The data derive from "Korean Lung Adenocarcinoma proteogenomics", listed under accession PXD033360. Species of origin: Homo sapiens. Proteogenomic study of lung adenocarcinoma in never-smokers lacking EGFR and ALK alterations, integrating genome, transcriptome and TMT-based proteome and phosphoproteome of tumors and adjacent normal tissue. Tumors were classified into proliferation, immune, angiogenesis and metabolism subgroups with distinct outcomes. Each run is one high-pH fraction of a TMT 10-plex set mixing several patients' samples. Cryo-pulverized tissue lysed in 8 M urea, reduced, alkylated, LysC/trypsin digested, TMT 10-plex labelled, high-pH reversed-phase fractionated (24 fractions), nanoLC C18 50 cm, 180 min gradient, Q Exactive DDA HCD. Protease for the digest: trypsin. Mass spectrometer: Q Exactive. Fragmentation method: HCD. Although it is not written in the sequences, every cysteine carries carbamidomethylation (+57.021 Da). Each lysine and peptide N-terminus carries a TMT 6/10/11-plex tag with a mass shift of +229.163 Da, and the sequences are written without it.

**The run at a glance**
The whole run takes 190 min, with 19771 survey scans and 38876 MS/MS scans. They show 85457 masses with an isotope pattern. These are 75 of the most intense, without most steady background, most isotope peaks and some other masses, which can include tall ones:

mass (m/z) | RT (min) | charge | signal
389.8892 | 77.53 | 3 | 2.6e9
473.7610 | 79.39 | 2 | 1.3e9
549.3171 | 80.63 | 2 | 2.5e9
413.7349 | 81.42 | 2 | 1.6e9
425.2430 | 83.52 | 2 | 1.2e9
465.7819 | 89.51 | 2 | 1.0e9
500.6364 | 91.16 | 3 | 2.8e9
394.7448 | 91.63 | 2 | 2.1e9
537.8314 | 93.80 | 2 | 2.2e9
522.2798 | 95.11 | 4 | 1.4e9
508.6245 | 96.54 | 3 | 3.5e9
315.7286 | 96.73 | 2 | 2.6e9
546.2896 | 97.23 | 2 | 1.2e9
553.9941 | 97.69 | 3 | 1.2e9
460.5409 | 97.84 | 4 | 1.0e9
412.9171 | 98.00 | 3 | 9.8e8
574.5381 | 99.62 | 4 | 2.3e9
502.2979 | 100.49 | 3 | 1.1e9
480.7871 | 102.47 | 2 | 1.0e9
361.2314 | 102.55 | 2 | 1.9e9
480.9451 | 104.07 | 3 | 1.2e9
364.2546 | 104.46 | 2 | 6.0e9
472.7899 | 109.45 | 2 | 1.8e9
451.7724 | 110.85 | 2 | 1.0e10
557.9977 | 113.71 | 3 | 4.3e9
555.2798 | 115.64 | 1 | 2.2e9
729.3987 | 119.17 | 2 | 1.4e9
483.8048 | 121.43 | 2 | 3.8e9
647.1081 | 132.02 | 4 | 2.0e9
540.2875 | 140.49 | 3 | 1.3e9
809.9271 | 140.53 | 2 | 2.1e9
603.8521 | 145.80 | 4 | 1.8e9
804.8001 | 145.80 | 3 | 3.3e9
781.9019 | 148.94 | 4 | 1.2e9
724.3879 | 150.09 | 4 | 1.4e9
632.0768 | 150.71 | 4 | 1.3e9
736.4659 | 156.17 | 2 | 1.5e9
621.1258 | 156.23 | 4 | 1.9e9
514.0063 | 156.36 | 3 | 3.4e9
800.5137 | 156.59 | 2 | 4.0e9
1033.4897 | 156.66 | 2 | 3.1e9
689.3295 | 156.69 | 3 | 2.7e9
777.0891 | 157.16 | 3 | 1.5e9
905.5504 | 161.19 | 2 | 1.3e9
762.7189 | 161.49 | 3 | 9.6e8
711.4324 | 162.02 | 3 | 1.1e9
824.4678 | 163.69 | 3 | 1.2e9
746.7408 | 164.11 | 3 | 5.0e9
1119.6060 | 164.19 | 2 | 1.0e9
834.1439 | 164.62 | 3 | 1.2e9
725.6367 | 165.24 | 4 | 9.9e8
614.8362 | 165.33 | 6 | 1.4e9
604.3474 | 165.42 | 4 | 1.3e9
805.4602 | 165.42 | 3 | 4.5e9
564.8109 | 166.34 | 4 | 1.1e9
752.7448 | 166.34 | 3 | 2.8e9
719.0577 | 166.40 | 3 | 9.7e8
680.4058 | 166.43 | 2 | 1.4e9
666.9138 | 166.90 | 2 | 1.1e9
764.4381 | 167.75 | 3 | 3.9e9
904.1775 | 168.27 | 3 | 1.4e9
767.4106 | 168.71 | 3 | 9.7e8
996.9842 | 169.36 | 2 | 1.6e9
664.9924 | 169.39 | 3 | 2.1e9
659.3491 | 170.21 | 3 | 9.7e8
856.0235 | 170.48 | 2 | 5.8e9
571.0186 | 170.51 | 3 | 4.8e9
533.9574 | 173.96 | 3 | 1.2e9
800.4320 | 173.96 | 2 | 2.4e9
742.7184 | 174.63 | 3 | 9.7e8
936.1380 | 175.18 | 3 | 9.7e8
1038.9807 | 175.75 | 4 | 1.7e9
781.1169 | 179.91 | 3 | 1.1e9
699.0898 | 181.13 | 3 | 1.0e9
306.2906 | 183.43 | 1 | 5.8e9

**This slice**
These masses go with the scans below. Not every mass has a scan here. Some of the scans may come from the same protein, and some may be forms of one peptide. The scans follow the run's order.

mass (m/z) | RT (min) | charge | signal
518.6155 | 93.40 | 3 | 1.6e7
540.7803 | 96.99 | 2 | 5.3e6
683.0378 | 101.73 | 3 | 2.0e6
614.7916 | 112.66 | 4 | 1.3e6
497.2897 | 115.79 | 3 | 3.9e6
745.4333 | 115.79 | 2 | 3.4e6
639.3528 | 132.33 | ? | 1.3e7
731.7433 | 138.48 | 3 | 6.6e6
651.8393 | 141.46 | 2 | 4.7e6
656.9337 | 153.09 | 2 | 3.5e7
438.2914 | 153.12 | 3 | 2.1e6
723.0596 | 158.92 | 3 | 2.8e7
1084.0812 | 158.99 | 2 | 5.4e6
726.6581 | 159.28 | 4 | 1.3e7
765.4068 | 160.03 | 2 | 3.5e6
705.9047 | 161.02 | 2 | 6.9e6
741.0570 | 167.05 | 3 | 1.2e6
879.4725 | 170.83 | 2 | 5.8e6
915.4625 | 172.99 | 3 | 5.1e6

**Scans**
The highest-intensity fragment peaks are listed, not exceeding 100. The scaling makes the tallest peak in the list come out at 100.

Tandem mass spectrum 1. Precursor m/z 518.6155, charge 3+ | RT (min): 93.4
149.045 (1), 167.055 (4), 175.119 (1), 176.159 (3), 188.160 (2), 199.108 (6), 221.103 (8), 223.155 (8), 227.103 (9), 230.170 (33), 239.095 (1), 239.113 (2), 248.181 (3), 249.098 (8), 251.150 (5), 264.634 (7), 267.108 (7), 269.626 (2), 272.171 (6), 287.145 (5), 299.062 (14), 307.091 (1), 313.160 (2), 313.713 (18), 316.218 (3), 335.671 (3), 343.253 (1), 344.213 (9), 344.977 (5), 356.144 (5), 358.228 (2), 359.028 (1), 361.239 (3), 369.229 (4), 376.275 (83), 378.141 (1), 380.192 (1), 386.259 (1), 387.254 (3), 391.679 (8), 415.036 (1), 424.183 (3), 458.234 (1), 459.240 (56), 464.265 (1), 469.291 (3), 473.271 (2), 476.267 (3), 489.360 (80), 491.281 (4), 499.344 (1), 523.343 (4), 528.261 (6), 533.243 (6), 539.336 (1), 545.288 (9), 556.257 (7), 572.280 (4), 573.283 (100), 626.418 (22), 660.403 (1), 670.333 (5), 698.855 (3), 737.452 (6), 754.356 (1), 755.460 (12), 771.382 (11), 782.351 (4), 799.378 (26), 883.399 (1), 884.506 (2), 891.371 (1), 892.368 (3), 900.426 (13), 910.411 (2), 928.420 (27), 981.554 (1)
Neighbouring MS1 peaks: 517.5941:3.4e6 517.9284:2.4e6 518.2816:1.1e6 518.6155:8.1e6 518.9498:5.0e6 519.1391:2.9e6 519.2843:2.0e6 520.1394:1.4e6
Peaks accounted for:
376.28 y1 +K
489.36 y2 +L
626.42 y3 +H
313.71 y3²⁺
755.46 y4 +E
884.51 y5 +E
981.55 y6 +P
491.28 y6²⁺
344.21 b1 +N
459.24 b2 +D
573.28 b3 +N
670.33 b4 +P
799.38 b5 +E
928.42 b6 +E
533.24 b7²⁺ +H
737.45 y4-H2O
369.23 y4-H2O²⁺
556.26 b3-NH3
782.35 b5-NH3
910.41 b6-H2O
316.22 a1
545.29 a3
771.38 a5
900.43 a6
199.11 internal PE-CO
223.16 internal HL-CO
227.10 internal PE
239.11 internal EH-CO
249.10 internal EH-H2O
251.15 internal HL
267.11 internal EH
356.14 internal PEE
380.19 internal EHL
230.17 cleaved tag
Best hit: NDNPEEHLK
Match probability: 99%

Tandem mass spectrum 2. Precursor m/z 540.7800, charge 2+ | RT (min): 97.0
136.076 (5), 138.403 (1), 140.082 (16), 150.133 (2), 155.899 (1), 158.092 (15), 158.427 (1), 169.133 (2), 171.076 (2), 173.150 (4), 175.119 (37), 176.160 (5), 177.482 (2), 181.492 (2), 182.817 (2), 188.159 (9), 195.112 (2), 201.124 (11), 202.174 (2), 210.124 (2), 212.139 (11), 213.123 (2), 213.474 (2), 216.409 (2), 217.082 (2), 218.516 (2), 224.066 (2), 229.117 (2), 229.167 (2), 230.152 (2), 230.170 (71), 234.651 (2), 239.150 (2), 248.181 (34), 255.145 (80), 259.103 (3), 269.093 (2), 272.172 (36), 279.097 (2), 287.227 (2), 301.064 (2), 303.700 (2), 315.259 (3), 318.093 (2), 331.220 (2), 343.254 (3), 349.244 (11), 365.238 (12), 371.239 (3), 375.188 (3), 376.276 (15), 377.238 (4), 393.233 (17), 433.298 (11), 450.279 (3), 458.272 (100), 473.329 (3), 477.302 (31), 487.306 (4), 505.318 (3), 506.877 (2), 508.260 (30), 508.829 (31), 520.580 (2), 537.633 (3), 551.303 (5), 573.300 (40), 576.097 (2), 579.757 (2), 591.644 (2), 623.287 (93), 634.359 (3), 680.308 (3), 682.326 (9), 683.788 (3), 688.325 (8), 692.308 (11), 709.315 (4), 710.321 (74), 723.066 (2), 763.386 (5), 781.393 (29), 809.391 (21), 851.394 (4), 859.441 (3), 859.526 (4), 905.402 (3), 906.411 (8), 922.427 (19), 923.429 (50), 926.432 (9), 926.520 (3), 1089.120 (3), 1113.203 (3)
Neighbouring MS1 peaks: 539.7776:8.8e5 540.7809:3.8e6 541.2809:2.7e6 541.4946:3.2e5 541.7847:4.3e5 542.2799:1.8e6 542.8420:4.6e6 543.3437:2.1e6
Peaks accounted for:
175.12 y1 +R
272.17 y2 +P
371.24 y3 +V
458.27 y4 +S
573.30 y5 +D
688.33 y6 +D
393.23 b1 +Y
508.26 b2 +D
623.29 b3 +D
710.32 b4 +S
809.39 b5 +V
158.09 y1-NH3
255.15 y2-NH3
692.31 b4-H2O
365.24 a1
682.33 a4
781.39 a5
318.09 internal DDS
136.08 immonium Y
230.17 cleaved tag
Best hit: YDDSVPR
Match probability: 99%

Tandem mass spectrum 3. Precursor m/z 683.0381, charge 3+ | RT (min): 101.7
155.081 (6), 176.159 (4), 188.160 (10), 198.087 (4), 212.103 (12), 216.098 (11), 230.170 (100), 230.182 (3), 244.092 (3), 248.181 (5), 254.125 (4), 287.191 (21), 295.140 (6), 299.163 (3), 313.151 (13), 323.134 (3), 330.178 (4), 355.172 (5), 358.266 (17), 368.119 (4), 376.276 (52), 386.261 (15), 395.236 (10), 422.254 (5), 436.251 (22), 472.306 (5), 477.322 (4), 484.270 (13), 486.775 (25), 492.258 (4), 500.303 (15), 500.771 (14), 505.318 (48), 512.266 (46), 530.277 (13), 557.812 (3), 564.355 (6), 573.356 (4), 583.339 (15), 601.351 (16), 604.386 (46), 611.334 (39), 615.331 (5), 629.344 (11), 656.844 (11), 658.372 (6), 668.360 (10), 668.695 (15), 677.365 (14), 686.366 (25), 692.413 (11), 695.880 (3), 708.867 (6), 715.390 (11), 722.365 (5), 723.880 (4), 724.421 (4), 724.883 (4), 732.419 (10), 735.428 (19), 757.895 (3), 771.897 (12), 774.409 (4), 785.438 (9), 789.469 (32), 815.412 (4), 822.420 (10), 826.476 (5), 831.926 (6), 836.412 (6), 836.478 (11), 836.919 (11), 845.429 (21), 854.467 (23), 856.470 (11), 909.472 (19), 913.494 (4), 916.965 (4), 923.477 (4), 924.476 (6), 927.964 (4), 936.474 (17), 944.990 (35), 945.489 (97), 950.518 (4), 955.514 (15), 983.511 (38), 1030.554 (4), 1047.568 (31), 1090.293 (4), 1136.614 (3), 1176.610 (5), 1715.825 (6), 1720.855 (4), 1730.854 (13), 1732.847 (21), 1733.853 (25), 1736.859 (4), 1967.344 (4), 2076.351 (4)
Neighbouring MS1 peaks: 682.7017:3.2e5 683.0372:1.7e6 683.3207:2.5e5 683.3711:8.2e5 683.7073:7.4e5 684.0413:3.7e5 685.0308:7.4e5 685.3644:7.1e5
Peaks accounted for:
376.28 y1 +K
505.32 y2 +E
604.39 y3 +V
735.43 y4 +M
836.48 y5 +T
950.52 y6 +N
1047.57 y7 +P
1176.61 y8 +E
723.88 y11²⁺ +GGR
774.41 y12²⁺ +T
287.19 b1 +G
386.26 b2 +V
500.30 b3 +N
601.35 b4 +T
658.37 b5 +G
715.39 b6 +G
436.25 b7²⁺ +R
500.77 b8²⁺ +E
656.84 b11²⁺ +PNT
722.37 b12²⁺ +M
771.90 b13²⁺ +V
836.41 b14²⁺ +E
686.37 y10-H2O²⁺
822.42 y13-H2O²⁺
583.34 b4-H2O
854.47 b7-NH3
983.51 b8-NH3
492.26 b8-NH3²⁺
358.27 a2
472.31 a3
573.36 a4
677.37 precursor-NH3³⁺
198.09 internal TGG-H2O
216.10 internal TGG
295.14 internal PNT-H2O
313.15 internal PNT
230.17 cleaved tag
836.92 b14²⁺ M+1
Best hit: GVNTGGREPNTMVEK
Match probability: 99%

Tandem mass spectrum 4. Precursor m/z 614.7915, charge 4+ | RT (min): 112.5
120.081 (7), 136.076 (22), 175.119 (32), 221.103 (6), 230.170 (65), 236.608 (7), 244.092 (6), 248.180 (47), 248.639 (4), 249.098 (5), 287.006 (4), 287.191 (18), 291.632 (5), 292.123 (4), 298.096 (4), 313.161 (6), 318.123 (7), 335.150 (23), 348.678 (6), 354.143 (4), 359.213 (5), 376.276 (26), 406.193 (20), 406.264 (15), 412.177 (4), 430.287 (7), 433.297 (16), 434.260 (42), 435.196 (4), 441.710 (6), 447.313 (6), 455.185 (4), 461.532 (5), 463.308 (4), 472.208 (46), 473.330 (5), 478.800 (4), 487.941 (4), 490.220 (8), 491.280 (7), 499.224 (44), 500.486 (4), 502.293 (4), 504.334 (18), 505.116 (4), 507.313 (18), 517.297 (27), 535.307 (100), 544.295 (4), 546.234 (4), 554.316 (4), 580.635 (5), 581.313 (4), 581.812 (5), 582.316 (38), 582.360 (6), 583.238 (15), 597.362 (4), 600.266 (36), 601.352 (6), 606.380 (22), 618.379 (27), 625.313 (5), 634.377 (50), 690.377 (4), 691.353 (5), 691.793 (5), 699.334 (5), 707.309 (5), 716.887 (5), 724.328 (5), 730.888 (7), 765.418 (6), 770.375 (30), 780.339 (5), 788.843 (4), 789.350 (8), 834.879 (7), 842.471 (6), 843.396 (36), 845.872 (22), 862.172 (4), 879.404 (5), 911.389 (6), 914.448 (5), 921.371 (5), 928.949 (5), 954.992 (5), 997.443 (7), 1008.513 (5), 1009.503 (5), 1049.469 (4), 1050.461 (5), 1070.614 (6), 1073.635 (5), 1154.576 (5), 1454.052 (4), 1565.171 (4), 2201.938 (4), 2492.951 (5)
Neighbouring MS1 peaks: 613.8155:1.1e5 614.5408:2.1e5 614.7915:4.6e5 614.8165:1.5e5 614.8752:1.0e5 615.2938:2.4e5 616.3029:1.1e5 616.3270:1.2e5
Peaks accounted for:
175.12 y1 +R
335.15 y2 +C
472.21 y3 +H
236.61 y3²⁺
600.27 y4 +Q
699.33 y5 +V
770.38 y6 +A
724.33 y11²⁺
788.84 y12²⁺ +E
845.87 y13²⁺ +N
911.39 y14²⁺ +M
287.19 b1 +G
434.26 b2 +F
535.31 b3 +T
634.38 b4 +V
765.42 b5 +M
843.40 b12²⁺
318.12 y2-NH3
455.19 y3-NH3
583.24 y4-NH3
292.12 y4-NH3²⁺
780.34 y12-NH3²⁺
517.30 b3-H2O
834.88 b12-NH3²⁺
406.26 a2
507.31 a3
606.38 a4
244.09 internal NE
298.10 internal HC
435.20 internal RYD
120.08 immonium F
136.08 immonium Y
230.17 cleaved tag
789.35 y12²⁺ M+1
Best hit: GFTVMNENERYDAVQHCR with an M+1 precursor
Match probability: 99%

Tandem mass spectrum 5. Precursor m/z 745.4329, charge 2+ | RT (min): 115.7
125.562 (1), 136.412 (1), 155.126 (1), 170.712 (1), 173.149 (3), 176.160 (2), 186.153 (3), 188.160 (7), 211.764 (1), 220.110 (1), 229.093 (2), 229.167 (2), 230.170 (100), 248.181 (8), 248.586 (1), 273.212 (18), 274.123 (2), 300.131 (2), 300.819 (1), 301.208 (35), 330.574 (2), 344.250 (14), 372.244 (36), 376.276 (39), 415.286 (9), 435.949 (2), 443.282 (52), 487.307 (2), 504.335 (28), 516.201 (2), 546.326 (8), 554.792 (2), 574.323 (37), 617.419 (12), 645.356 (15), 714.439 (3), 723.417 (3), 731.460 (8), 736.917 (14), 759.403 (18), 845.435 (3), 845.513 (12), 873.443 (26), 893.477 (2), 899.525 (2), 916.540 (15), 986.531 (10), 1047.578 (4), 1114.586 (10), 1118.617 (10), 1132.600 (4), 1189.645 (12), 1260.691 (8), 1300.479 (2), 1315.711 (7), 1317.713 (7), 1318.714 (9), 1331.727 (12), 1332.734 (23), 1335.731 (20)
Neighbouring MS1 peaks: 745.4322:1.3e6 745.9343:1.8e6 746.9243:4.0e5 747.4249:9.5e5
Peaks accounted for:
376.28 y1 +K
504.34 y2 +Q
617.42 y3 +L
731.46 y4 +N
916.54 y6 +AN
1047.58 y7 +M
1118.62 y8 +A
1189.65 y9 +A
301.21 b1 +A
372.24 b2 +A
443.28 b3 +A
574.32 b4 +M
645.36 b5 +A
759.40 b6 +N
873.44 b7 +N
986.53 b8 +L
1114.59 b9 +Q
487.31 y2-NH3
714.44 y4-NH3
273.21 a1
344.25 a2
415.29 a3
546.33 a4
736.92 precursor-NH3²⁺
229.09 internal NN
274.12 internal AAM
300.13 internal ANN
230.17 cleaved tag
Best hit: AAAMANNLQK
Match probability: 99%

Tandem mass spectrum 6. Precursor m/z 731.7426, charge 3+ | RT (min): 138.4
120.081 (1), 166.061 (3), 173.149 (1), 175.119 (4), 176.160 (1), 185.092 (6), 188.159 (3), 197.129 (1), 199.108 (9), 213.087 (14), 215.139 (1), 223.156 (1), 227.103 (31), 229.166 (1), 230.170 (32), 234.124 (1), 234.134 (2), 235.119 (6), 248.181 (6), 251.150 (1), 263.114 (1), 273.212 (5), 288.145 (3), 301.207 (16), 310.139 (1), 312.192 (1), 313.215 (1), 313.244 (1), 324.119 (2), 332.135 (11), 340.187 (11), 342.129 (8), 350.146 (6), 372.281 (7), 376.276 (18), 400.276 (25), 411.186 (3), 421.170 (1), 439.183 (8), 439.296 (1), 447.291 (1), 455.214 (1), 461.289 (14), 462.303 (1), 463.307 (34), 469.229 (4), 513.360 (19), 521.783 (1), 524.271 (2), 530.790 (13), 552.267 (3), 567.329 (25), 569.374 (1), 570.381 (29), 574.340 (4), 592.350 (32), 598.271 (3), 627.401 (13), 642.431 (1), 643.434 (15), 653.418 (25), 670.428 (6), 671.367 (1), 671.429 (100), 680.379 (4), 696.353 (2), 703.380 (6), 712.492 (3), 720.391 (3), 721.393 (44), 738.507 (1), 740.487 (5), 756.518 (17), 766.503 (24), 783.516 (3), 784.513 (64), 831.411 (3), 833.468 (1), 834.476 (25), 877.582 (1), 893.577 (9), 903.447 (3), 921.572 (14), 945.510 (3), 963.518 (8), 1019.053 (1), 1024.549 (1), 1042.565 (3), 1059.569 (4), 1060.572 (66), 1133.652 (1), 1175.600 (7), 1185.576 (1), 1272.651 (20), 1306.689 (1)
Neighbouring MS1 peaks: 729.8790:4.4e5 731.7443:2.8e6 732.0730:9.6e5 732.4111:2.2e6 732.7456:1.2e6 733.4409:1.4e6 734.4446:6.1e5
Peaks accounted for:
376.28 y1 +K
463.31 y2 +S
592.35 y3 +E
721.39 y4 +E
834.48 y5 +I
963.52 y6 +E
1060.57 y7 +P
530.79 y7²⁺
1175.60 y8 +D
1272.65 y9 +P
301.21 b1 +A
400.28 b2 +V
513.36 b3 +L
570.38 b4 +G
671.43 b5 +T
784.51 b6 +I
921.57 b7 +H
461.29 b7²⁺
1133.65 b9 +PD
567.33 b9²⁺
680.38 b11²⁺ +PE
574.34 y3-H2O
703.38 y4-H2O
945.51 y6-H2O
1042.57 y7-H2O
521.78 y7-H2O²⁺
696.35 y10-H2O²⁺
653.42 b5-H2O
766.50 b6-H2O
671.37 b11-H2O²⁺
273.21 a1
372.28 a2
643.43 a5
756.52 a6
893.58 a7
185.09 internal PD-CO
197.13 internal TI-H2O
199.11 internal PE-CO
213.09 internal PD
215.14 internal TI
223.16 internal IH-CO
227.10 internal PE
235.12 internal HP
251.15 internal IH
310.14 internal PDP
324.12 internal DPE-H2O
340.19 internal PEI
342.13 internal DPE
350.15 internal HPD
439.18 internal PDPE
455.21 internal DPEI
469.23 internal PEIE
552.27 internal PDPEI
598.27 internal PEIEE
230.17 cleaved tag
Best hit: AVLGTIHPDPEIEESK
Match probability: 99%

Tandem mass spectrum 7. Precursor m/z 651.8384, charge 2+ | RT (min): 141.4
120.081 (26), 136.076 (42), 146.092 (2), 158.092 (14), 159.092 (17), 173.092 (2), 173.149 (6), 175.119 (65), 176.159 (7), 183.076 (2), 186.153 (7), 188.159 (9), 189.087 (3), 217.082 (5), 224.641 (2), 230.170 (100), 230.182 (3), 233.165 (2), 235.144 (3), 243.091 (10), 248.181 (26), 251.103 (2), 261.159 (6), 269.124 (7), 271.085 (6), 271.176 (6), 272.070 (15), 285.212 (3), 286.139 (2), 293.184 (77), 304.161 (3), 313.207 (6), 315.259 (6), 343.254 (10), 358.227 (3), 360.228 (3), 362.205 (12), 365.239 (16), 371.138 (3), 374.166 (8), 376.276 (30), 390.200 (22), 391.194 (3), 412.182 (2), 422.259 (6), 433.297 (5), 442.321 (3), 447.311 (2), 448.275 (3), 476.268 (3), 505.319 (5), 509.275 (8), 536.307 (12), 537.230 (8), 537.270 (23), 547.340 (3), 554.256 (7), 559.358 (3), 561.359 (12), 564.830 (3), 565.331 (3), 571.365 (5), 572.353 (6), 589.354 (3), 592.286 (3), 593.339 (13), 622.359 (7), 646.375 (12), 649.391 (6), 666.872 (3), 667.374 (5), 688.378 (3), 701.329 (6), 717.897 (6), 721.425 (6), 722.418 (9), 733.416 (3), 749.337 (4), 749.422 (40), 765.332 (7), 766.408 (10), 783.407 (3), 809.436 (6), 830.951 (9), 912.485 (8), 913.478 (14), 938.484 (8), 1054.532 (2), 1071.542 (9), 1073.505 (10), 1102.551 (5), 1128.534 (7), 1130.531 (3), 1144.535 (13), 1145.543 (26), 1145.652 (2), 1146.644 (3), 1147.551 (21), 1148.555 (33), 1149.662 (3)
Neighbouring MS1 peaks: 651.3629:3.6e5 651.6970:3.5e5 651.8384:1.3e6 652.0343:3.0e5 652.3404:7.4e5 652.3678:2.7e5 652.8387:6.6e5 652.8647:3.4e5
Peaks accounted for:
175.12 y1 +R
304.16 y2 +E
391.19 y3 +S
554.26 y4 +Y
766.41 y6 +LV
913.48 y7 +F
390.20 b1 +C
537.27 b2 +F
749.42 b4 +LV
912.49 b5 +Y
158.09 y1-NH3
374.17 y3-NH3
537.23 y4-NH3
362.21 a1
509.28 a2
622.36 a3
721.43 a4
360.23 internal FLV
120.08 immonium F
136.08 immonium Y
230.17 cleaved tag
Best hit: CFLVYSER
Match probability: 99%

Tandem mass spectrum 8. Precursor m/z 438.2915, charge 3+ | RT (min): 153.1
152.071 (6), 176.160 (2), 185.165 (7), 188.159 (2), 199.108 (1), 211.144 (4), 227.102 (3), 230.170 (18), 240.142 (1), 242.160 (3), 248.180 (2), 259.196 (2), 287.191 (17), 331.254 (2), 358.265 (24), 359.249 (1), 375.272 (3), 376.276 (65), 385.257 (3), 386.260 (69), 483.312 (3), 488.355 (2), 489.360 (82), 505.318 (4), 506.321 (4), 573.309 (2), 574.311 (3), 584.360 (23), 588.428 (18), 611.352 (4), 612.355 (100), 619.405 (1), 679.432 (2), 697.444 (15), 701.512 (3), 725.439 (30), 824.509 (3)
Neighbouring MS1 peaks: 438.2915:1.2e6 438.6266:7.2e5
Peaks accounted for:
376.28 y1 +K
489.36 y2 +L
588.43 y3 +V
701.51 y4 +L
287.19 b1 +G
386.26 b2 +V
483.31 b3 +P
612.36 b4 +E
725.44 b5 +L
824.51 b6 +V
359.25 y1-NH3
259.20 a1
358.27 a2
584.36 a4
697.44 a5
199.11 internal PE-CO
227.10 internal PE
230.17 cleaved tag
Best hit: GVPELVLK
Match probability: 99%

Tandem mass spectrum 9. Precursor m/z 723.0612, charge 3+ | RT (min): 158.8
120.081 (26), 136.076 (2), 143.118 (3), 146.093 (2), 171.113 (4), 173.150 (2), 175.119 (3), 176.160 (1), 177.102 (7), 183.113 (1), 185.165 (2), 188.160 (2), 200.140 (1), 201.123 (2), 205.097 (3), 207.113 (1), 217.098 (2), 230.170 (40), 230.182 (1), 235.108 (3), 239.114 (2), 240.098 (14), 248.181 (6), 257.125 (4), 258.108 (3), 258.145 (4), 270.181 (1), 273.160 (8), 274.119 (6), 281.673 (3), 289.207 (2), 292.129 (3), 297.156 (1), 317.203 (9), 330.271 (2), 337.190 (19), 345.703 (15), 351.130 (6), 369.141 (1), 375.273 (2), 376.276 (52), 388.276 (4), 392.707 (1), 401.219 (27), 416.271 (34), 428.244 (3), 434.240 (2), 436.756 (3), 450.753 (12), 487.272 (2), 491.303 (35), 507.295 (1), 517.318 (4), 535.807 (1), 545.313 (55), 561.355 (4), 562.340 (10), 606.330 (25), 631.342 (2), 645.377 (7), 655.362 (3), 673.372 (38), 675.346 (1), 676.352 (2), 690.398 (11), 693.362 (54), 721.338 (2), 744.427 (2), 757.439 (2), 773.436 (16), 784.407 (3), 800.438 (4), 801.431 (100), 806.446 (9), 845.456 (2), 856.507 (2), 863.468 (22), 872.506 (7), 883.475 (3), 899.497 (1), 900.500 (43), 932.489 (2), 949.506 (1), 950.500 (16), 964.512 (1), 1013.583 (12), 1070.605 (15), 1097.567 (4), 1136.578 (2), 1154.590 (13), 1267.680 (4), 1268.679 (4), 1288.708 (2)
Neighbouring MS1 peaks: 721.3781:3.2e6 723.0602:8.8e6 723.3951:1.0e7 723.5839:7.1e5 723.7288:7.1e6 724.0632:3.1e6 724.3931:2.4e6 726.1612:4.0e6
Peaks accounted for:
376.28 y1 +K
491.30 y2 +D
606.33 y3 +D
693.36 y4 +S
806.45 y5 +L
863.47 y6 +G
950.50 y7 +S
1097.57 y8 +F
1154.59 y9 +G
1267.68 y10 +I
317.20 b1 +S
416.27 b2 +V
545.31 b3 +E
673.37 b4 +Q
801.43 b5 +Q
900.50 b6 +V
1013.58 b7 +I
1070.61 b8 +G
675.35 y4-H2O
845.46 y6-H2O
932.49 y7-H2O
1136.58 y9-H2O
655.36 b4-H2O
784.41 b5-NH3
883.48 b6-NH3
289.21 a1
388.28 a2
517.32 a3
645.38 a4
773.44 a5
872.51 a6
143.12 internal IG-CO
171.11 internal IG
177.10 internal GF-CO
183.11 internal LS-H2O
201.12 internal LS
205.10 internal GF
207.11 internal FS-CO
217.10 internal FS-H2O
235.11 internal FS
240.10 internal EQ-H2O
257.13 internal QQ
258.11 internal EQ
258.15 internal SGL
270.18 internal VIG
274.12 internal GFS-H2O
292.13 internal GFS
120.08 immonium F
230.17 cleaved tag
1268.68 y10 M+1
Best hit: SVEQQVIGFSGLSDDK
Match probability: 99%

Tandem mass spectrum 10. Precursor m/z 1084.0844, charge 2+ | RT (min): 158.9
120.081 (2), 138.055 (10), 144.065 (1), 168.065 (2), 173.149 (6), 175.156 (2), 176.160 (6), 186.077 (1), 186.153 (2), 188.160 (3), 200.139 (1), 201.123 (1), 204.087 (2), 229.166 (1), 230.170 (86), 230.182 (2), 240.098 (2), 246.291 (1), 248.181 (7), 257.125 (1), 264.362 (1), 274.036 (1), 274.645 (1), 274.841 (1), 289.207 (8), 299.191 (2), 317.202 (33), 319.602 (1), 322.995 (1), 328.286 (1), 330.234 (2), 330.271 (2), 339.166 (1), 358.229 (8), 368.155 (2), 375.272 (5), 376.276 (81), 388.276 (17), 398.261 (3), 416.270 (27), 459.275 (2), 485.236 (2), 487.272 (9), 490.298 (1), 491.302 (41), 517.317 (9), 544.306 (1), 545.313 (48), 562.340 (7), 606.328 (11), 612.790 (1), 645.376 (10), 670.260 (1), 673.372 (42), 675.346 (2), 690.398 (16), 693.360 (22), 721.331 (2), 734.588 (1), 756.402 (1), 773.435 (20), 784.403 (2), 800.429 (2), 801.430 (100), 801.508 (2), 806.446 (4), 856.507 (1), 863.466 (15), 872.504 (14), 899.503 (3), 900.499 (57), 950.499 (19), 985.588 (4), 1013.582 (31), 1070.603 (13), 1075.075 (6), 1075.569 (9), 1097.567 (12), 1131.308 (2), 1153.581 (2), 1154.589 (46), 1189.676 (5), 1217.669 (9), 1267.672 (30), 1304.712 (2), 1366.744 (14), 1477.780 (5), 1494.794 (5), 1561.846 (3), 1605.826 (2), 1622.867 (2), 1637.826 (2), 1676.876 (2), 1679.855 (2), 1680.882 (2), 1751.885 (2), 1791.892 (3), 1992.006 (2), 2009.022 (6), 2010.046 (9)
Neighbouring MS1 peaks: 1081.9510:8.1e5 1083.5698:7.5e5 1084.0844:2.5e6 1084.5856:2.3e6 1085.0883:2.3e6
The same neutral mass as scan 9, at another charge and at about the same time. Shared peaks include scan 9's y3, y4, y5, y6, y7, y8, y9 and y10.
Peaks accounted for:
376.28 y1 +K
491.30 y2 +D
606.33 y3 +D
693.36 y4 +S
806.45 y5 +L
863.47 y6 +G
950.50 y7 +S
1097.57 y8 +F
1154.59 y9 +G
1267.67 y10 +I
1366.74 y11 +V
1494.79 y12 +Q
1622.87 y13 +Q
317.20 b1 +S
416.27 b2 +V
545.31 b3 +E
673.37 b4 +Q
801.43 b5 +Q
900.50 b6 +V
1013.58 b7 +I
1070.60 b8 +G
1217.67 b9 +F
1304.71 b10 +S
1561.85 b13 +GLS
1676.88 b14 +D
1791.89 b15 +D
675.35 y4-H2O
1477.78 y12-NH3
1605.83 y13-NH3
398.26 b2-H2O
784.40 b5-NH3
289.21 a1
388.28 a2
517.32 a3
645.38 a4
773.44 a5
872.50 a6
985.59 a7
1189.68 a9
1075.08 precursor-H2O²⁺
1075.57 precursor-NH3²⁺
201.12 internal LS
257.13 internal QQ
485.24 internal VEQQ
120.08 immonium F
230.17 cleaved tag
Best hit: SVEQQVIGFSGLSDDK
Match probability: 99%

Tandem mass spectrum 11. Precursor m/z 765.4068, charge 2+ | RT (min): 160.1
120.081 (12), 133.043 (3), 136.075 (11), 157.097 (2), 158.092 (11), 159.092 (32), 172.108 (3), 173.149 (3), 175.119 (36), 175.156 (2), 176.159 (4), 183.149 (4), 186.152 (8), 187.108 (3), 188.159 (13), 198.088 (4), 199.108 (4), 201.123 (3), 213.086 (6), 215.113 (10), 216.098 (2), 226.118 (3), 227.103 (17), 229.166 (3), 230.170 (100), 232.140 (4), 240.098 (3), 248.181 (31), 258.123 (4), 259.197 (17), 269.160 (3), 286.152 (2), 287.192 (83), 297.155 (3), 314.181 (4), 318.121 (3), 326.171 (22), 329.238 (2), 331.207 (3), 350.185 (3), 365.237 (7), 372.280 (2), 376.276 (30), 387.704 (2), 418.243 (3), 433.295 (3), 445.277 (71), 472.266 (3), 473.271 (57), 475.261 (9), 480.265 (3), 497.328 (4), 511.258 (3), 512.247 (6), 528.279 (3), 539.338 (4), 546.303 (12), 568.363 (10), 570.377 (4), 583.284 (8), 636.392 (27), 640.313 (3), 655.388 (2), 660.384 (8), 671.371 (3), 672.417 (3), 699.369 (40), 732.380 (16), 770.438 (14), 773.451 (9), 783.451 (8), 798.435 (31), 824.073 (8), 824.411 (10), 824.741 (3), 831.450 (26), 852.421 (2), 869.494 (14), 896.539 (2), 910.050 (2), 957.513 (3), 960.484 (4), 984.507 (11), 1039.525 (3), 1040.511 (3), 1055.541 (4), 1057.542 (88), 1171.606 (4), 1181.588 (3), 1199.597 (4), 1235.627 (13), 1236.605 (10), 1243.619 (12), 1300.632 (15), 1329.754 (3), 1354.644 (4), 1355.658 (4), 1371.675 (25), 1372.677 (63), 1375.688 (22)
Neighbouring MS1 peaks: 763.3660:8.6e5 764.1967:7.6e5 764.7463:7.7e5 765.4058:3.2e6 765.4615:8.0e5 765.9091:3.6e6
Peaks accounted for:
175.12 y1 +R
232.14 y2 +G
331.21 y3 +V
418.24 y4 +S
475.26 y5 +G
546.30 y6 +A
732.38 y7 +W
831.45 y8 +V
960.48 y9 +E
1057.54 y10 +P
1243.62 y11 +W
287.19 b1 +G
473.27 b2 +W
699.37 b4 +PE
798.44 b5 +V
984.51 b6 +W
1055.54 b7 +A
1199.60 b9 +GS
158.09 y1-NH3
215.11 y2-NH3
314.18 y3-NH3
528.28 y6-H2O
1039.53 y10-H2O
1040.51 y10-NH3
1181.59 b9-H2O
259.20 a1
445.28 a2
671.37 a4
770.44 a5
1171.61 a9
157.10 internal VG
187.11 internal SV
198.09 internal AGS-H2O
199.11 internal PE-CO
216.10 internal AGS
227.10 internal PE
258.12 internal WA
326.17 internal PEV
512.25 internal WPEV
583.28 internal PEVWA
640.31 internal PEVWAG
159.09 immonium W
230.17 cleaved tag
Best hit: GWPEVWAGSVGR
Match probability: 99%

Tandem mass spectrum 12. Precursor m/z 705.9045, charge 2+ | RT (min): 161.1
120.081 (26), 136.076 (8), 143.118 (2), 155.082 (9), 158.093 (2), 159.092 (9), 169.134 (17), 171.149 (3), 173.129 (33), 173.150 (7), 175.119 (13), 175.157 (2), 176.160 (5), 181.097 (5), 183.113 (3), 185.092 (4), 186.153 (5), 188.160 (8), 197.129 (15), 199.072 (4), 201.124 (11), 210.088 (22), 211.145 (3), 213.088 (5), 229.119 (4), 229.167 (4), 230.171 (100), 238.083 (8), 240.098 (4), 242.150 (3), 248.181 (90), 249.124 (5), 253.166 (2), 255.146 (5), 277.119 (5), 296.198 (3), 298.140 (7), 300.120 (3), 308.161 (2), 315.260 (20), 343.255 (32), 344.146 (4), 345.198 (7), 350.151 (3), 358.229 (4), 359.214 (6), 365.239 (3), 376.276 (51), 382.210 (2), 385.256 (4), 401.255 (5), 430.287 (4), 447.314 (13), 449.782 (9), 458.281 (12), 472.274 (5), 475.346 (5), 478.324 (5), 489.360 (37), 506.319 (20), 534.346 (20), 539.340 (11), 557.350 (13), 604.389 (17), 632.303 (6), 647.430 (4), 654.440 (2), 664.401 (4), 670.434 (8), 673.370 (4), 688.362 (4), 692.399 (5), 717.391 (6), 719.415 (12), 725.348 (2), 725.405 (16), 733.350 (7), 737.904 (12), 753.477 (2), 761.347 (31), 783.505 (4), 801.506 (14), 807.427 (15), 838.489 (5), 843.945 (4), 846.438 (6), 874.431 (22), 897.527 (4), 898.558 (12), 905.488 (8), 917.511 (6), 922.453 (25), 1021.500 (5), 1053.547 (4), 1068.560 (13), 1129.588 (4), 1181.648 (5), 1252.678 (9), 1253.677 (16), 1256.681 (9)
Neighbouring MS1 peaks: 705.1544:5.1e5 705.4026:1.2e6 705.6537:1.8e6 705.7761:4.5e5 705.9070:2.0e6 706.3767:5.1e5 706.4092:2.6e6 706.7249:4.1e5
Peaks accounted for:
376.28 y1 +K
489.36 y2 +L
604.39 y3 +D
719.42 y4 +D
905.49 y5 +W
1068.56 y6 +Y
343.26 b1 +L
506.32 b2 +Y
692.40 b3 +W
807.43 b4 +D
922.45 b5 +D
315.26 a1
478.32 a2
664.40 a3
344.15 internal DDL
136.08 immonium Y
159.09 immonium W
230.17 cleaved tag
Best hit: LYWDDLK
Match probability: 99%

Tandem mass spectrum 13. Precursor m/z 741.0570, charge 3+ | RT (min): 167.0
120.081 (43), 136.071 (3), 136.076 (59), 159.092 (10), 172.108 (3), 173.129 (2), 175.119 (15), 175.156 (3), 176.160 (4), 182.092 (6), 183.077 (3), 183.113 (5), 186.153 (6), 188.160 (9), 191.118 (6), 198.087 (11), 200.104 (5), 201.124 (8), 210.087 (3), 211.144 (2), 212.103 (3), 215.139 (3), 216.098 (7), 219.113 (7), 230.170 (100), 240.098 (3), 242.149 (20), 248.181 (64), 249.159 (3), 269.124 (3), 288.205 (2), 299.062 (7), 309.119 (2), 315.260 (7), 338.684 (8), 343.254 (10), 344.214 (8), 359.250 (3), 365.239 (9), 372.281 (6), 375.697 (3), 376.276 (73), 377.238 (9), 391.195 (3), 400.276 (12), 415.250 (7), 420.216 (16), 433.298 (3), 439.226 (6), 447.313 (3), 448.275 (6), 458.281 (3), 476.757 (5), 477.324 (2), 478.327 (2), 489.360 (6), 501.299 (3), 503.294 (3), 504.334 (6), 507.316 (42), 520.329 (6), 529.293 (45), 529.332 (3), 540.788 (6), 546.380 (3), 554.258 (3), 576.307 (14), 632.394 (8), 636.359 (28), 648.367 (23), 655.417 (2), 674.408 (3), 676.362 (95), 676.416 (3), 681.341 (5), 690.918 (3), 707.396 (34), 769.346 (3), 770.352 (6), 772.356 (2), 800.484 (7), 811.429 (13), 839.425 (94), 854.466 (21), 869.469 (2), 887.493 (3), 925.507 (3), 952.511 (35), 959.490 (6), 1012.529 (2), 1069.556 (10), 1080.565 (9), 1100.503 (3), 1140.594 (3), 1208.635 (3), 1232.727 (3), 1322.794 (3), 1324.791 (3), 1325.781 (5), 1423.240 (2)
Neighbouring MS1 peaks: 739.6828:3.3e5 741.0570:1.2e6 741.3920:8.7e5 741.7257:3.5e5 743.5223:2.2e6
Peaks accounted for:
376.28 y1 +K
507.32 y2 +M
636.36 y3 +E
707.40 y4 +A
854.47 y5 +F
925.51 y6 +A
1012.53 y7 +S
1069.56 y8 +G
1140.59 y9 +A
344.21 b1 +N
415.25 b2 +A
529.29 b3 +N
676.36 b4 +F
839.43 b5 +Y
952.51 b6 +L
1080.57 b7 +Q
1208.64 b9 +AG
359.25 y1-NH3
501.30 a3
648.37 a4
811.43 a5
172.11 internal QA-CO
191.12 internal AF-CO
198.09 internal AGS-H2O
200.10 internal QA
216.10 internal AGS
219.11 internal AF
242.15 internal LQ
120.08 immonium F
136.08 immonium Y
230.17 cleaved tag
Best hit: NANFYLQAGSAFAEMK with an M+1 precursor
Match probability: 99%

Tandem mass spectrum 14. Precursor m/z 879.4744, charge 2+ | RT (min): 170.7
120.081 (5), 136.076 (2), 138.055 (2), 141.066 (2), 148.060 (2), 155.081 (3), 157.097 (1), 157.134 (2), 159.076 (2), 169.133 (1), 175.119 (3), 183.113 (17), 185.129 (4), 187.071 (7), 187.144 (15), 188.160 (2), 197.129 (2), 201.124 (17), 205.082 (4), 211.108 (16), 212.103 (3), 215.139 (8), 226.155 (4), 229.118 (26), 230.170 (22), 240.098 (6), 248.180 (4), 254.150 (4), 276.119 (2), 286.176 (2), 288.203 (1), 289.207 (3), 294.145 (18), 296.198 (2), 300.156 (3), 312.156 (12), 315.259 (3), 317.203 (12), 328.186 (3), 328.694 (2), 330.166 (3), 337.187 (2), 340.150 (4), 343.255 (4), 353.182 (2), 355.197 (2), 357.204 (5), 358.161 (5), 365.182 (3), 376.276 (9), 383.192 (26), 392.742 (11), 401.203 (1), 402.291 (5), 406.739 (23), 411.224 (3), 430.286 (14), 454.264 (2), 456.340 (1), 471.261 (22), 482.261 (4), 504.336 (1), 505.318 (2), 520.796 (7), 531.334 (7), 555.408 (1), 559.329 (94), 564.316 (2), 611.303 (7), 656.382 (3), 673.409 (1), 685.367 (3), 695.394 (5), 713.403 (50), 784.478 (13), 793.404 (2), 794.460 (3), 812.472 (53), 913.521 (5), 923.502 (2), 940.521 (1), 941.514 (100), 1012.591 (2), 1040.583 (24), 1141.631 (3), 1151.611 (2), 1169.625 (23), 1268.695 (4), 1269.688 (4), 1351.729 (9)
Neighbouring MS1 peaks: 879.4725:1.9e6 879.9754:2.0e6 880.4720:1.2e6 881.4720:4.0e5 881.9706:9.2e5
Peaks accounted for:
205.08 y2 +DA
276.12 y3 +A
317.20 b1 +S
430.29 b2 +I
559.33 b3 +E
656.38 b4 +P
713.40 b5 +G
812.47 b6 +V
941.51 b7 +E
1040.58 b8 +V
1169.63 b9 +E
1268.70 b10 +V
187.07 y2-H2O
695.39 b5-H2O
794.46 b6-H2O
923.50 b7-H2O
1151.61 b9-H2O
1351.73 b11-H2O
289.21 a1
402.29 a2
531.33 a3
784.48 a6
913.52 a7
1012.59 a8
1141.63 a9
155.08 internal PG
157.10 internal GV
157.13 internal IA-CO
183.11 internal VT-H2O
185.13 internal IA
187.14 internal TI-CO
197.13 internal TI-H2O
201.12 internal VT
211.11 internal VE-H2O
215.14 internal TI
229.12 internal VE
254.15 internal PGV
286.18 internal TIA
300.16 internal IAD
312.16 internal EVT-H2O
328.19 internal VEV
330.17 internal EVT
340.15 internal EVE-H2O
358.16 internal EVE
383.19 internal EPGV
401.20 internal TIAD
482.26 internal PGVEV
611.30 internal PGVEVE
230.17 cleaved tag
1269.69 b10 M+1
Best hit: SIEPGVEVEVTIADA
Match probability: 99%

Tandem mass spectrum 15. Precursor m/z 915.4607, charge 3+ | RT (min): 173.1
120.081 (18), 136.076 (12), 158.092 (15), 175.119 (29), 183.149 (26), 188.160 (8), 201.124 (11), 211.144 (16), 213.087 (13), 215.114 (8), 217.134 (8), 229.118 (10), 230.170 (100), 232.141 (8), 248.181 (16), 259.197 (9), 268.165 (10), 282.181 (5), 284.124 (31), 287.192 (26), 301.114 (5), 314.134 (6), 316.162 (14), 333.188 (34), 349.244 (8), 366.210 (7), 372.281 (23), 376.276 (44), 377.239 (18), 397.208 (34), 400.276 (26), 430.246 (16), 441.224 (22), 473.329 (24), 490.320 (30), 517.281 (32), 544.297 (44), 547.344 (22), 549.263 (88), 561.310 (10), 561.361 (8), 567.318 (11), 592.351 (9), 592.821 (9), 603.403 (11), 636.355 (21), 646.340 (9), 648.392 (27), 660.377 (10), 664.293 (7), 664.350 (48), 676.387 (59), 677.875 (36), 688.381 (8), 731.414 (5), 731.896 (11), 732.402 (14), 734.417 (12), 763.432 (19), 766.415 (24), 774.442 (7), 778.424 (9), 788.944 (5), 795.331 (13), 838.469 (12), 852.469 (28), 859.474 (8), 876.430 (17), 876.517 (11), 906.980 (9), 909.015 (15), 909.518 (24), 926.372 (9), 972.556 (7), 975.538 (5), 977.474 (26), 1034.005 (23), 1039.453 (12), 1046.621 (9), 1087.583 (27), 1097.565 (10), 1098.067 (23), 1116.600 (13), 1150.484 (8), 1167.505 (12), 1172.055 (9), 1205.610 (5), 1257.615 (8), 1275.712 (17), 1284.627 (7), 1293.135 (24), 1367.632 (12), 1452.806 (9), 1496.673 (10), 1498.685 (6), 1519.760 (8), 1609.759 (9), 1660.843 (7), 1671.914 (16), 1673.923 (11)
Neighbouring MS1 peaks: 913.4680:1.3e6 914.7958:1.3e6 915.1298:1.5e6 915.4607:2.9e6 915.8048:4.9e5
Peaks accounted for:
175.12 y1 +R
232.14 y2 +G
333.19 y3 +T
549.26 y5 +SE
664.29 y6 +D
795.33 y7 +M
926.37 y8 +M
1039.45 y9 +L
1167.51 y10 +Q
1367.63 y12 +SI
1496.67 y13 +E
1609.76 y14 +I
1034.01 y18²⁺
1172.06 y20²⁺ +FE
287.19 b1 +G
400.28 b2 +I
547.34 b3 +F
676.39 b4 +E
567.32 b8²⁺
688.38 b10²⁺ +IE
731.90 b11²⁺ +S
852.47 b13²⁺ +IQ
909.02 b14²⁺ +L
1097.57 b17²⁺ +MMD
1205.61 b19²⁺ +SE
1284.63 b21²⁺ +TG
158.09 y1-NH3
215.11 y2-NH3
316.16 y3-NH3
1150.48 y10-NH3
1116.60 b8-NH3
259.20 a1
372.28 a2
648.39 a4
120.08 immonium F
230.17 cleaved tag
732.40 b11²⁺ M+1
909.52 b14²⁺ M+1
1098.07 b17²⁺ M+1
Best hit: GIFEPFGRIESIQLMMDSETGR with an M+2 precursor
Match probability: 90%

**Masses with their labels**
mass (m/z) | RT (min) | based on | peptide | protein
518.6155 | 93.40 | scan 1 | NDNPEEHLK | MIA3
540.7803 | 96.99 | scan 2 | YDDSVPR | ITGA6
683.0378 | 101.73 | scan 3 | GVNTGGREPNTMVEK | MIA3
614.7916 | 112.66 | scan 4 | GFTVMNENERYDAVQHCR with an M+1 precursor | PCYT1A
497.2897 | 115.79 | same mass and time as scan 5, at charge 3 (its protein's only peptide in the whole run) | AAAMANNLQK | RBM39 (rests on one peptide)
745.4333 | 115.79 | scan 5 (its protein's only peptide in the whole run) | AAAMANNLQK | RBM39 (rests on one peptide)
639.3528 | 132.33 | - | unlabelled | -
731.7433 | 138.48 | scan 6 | AVLGTIHPDPEIEESK | MIA3
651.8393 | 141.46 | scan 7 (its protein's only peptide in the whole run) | CFLVYSER | RAVER1 (or a close relative) (rests on one peptide)
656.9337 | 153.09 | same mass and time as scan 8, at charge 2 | GVPELVLK | ITGA6
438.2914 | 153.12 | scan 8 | GVPELVLK | ITGA6
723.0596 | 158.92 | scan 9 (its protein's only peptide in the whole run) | SVEQQVIGFSGLSDDK | BAG5 (rests on one peptide)
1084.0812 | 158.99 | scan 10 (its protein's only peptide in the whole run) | SVEQQVIGFSGLSDDK | BAG5 (rests on one peptide)
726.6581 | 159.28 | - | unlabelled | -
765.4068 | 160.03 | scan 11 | GWPEVWAGSVGR | MIA3
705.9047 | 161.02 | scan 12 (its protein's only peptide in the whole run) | LYWDDLK | TFRC (rests on one peptide)
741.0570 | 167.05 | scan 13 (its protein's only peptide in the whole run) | NANFYLQAGSAFAEMK with an M+1 precursor | ALOX15B (rests on one peptide)
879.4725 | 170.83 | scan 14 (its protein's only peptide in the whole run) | SIEPGVEVEVTIADA | RPS20 (rests on one peptide)
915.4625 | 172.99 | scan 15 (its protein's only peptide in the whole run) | GIFEPFGRIESIQLMMDSETGR with an M+2 precursor | RBM39 (rests on one peptide)

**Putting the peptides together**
- Scans 1, 3, 6 and 11: 4 peptides of Transport and Golgi organization protein 1 homolog (MIA3, Q5JRA6). These scans cover residues 81-92, 764-779, 798-812 and 855-863 of its 1907 residues.
- Scans 2 and 8: 2 peptides of Integrin alpha-6 (ITGA6, P23229). These scans cover residues 699-706 and 1086-1092 of its 1130 residues.
- Scans 5 and 15: 2 peptides of RNA-binding protein 39 (RBM39, Q14498). These scans cover residues 235-244 and 268-289 of its 530 residues.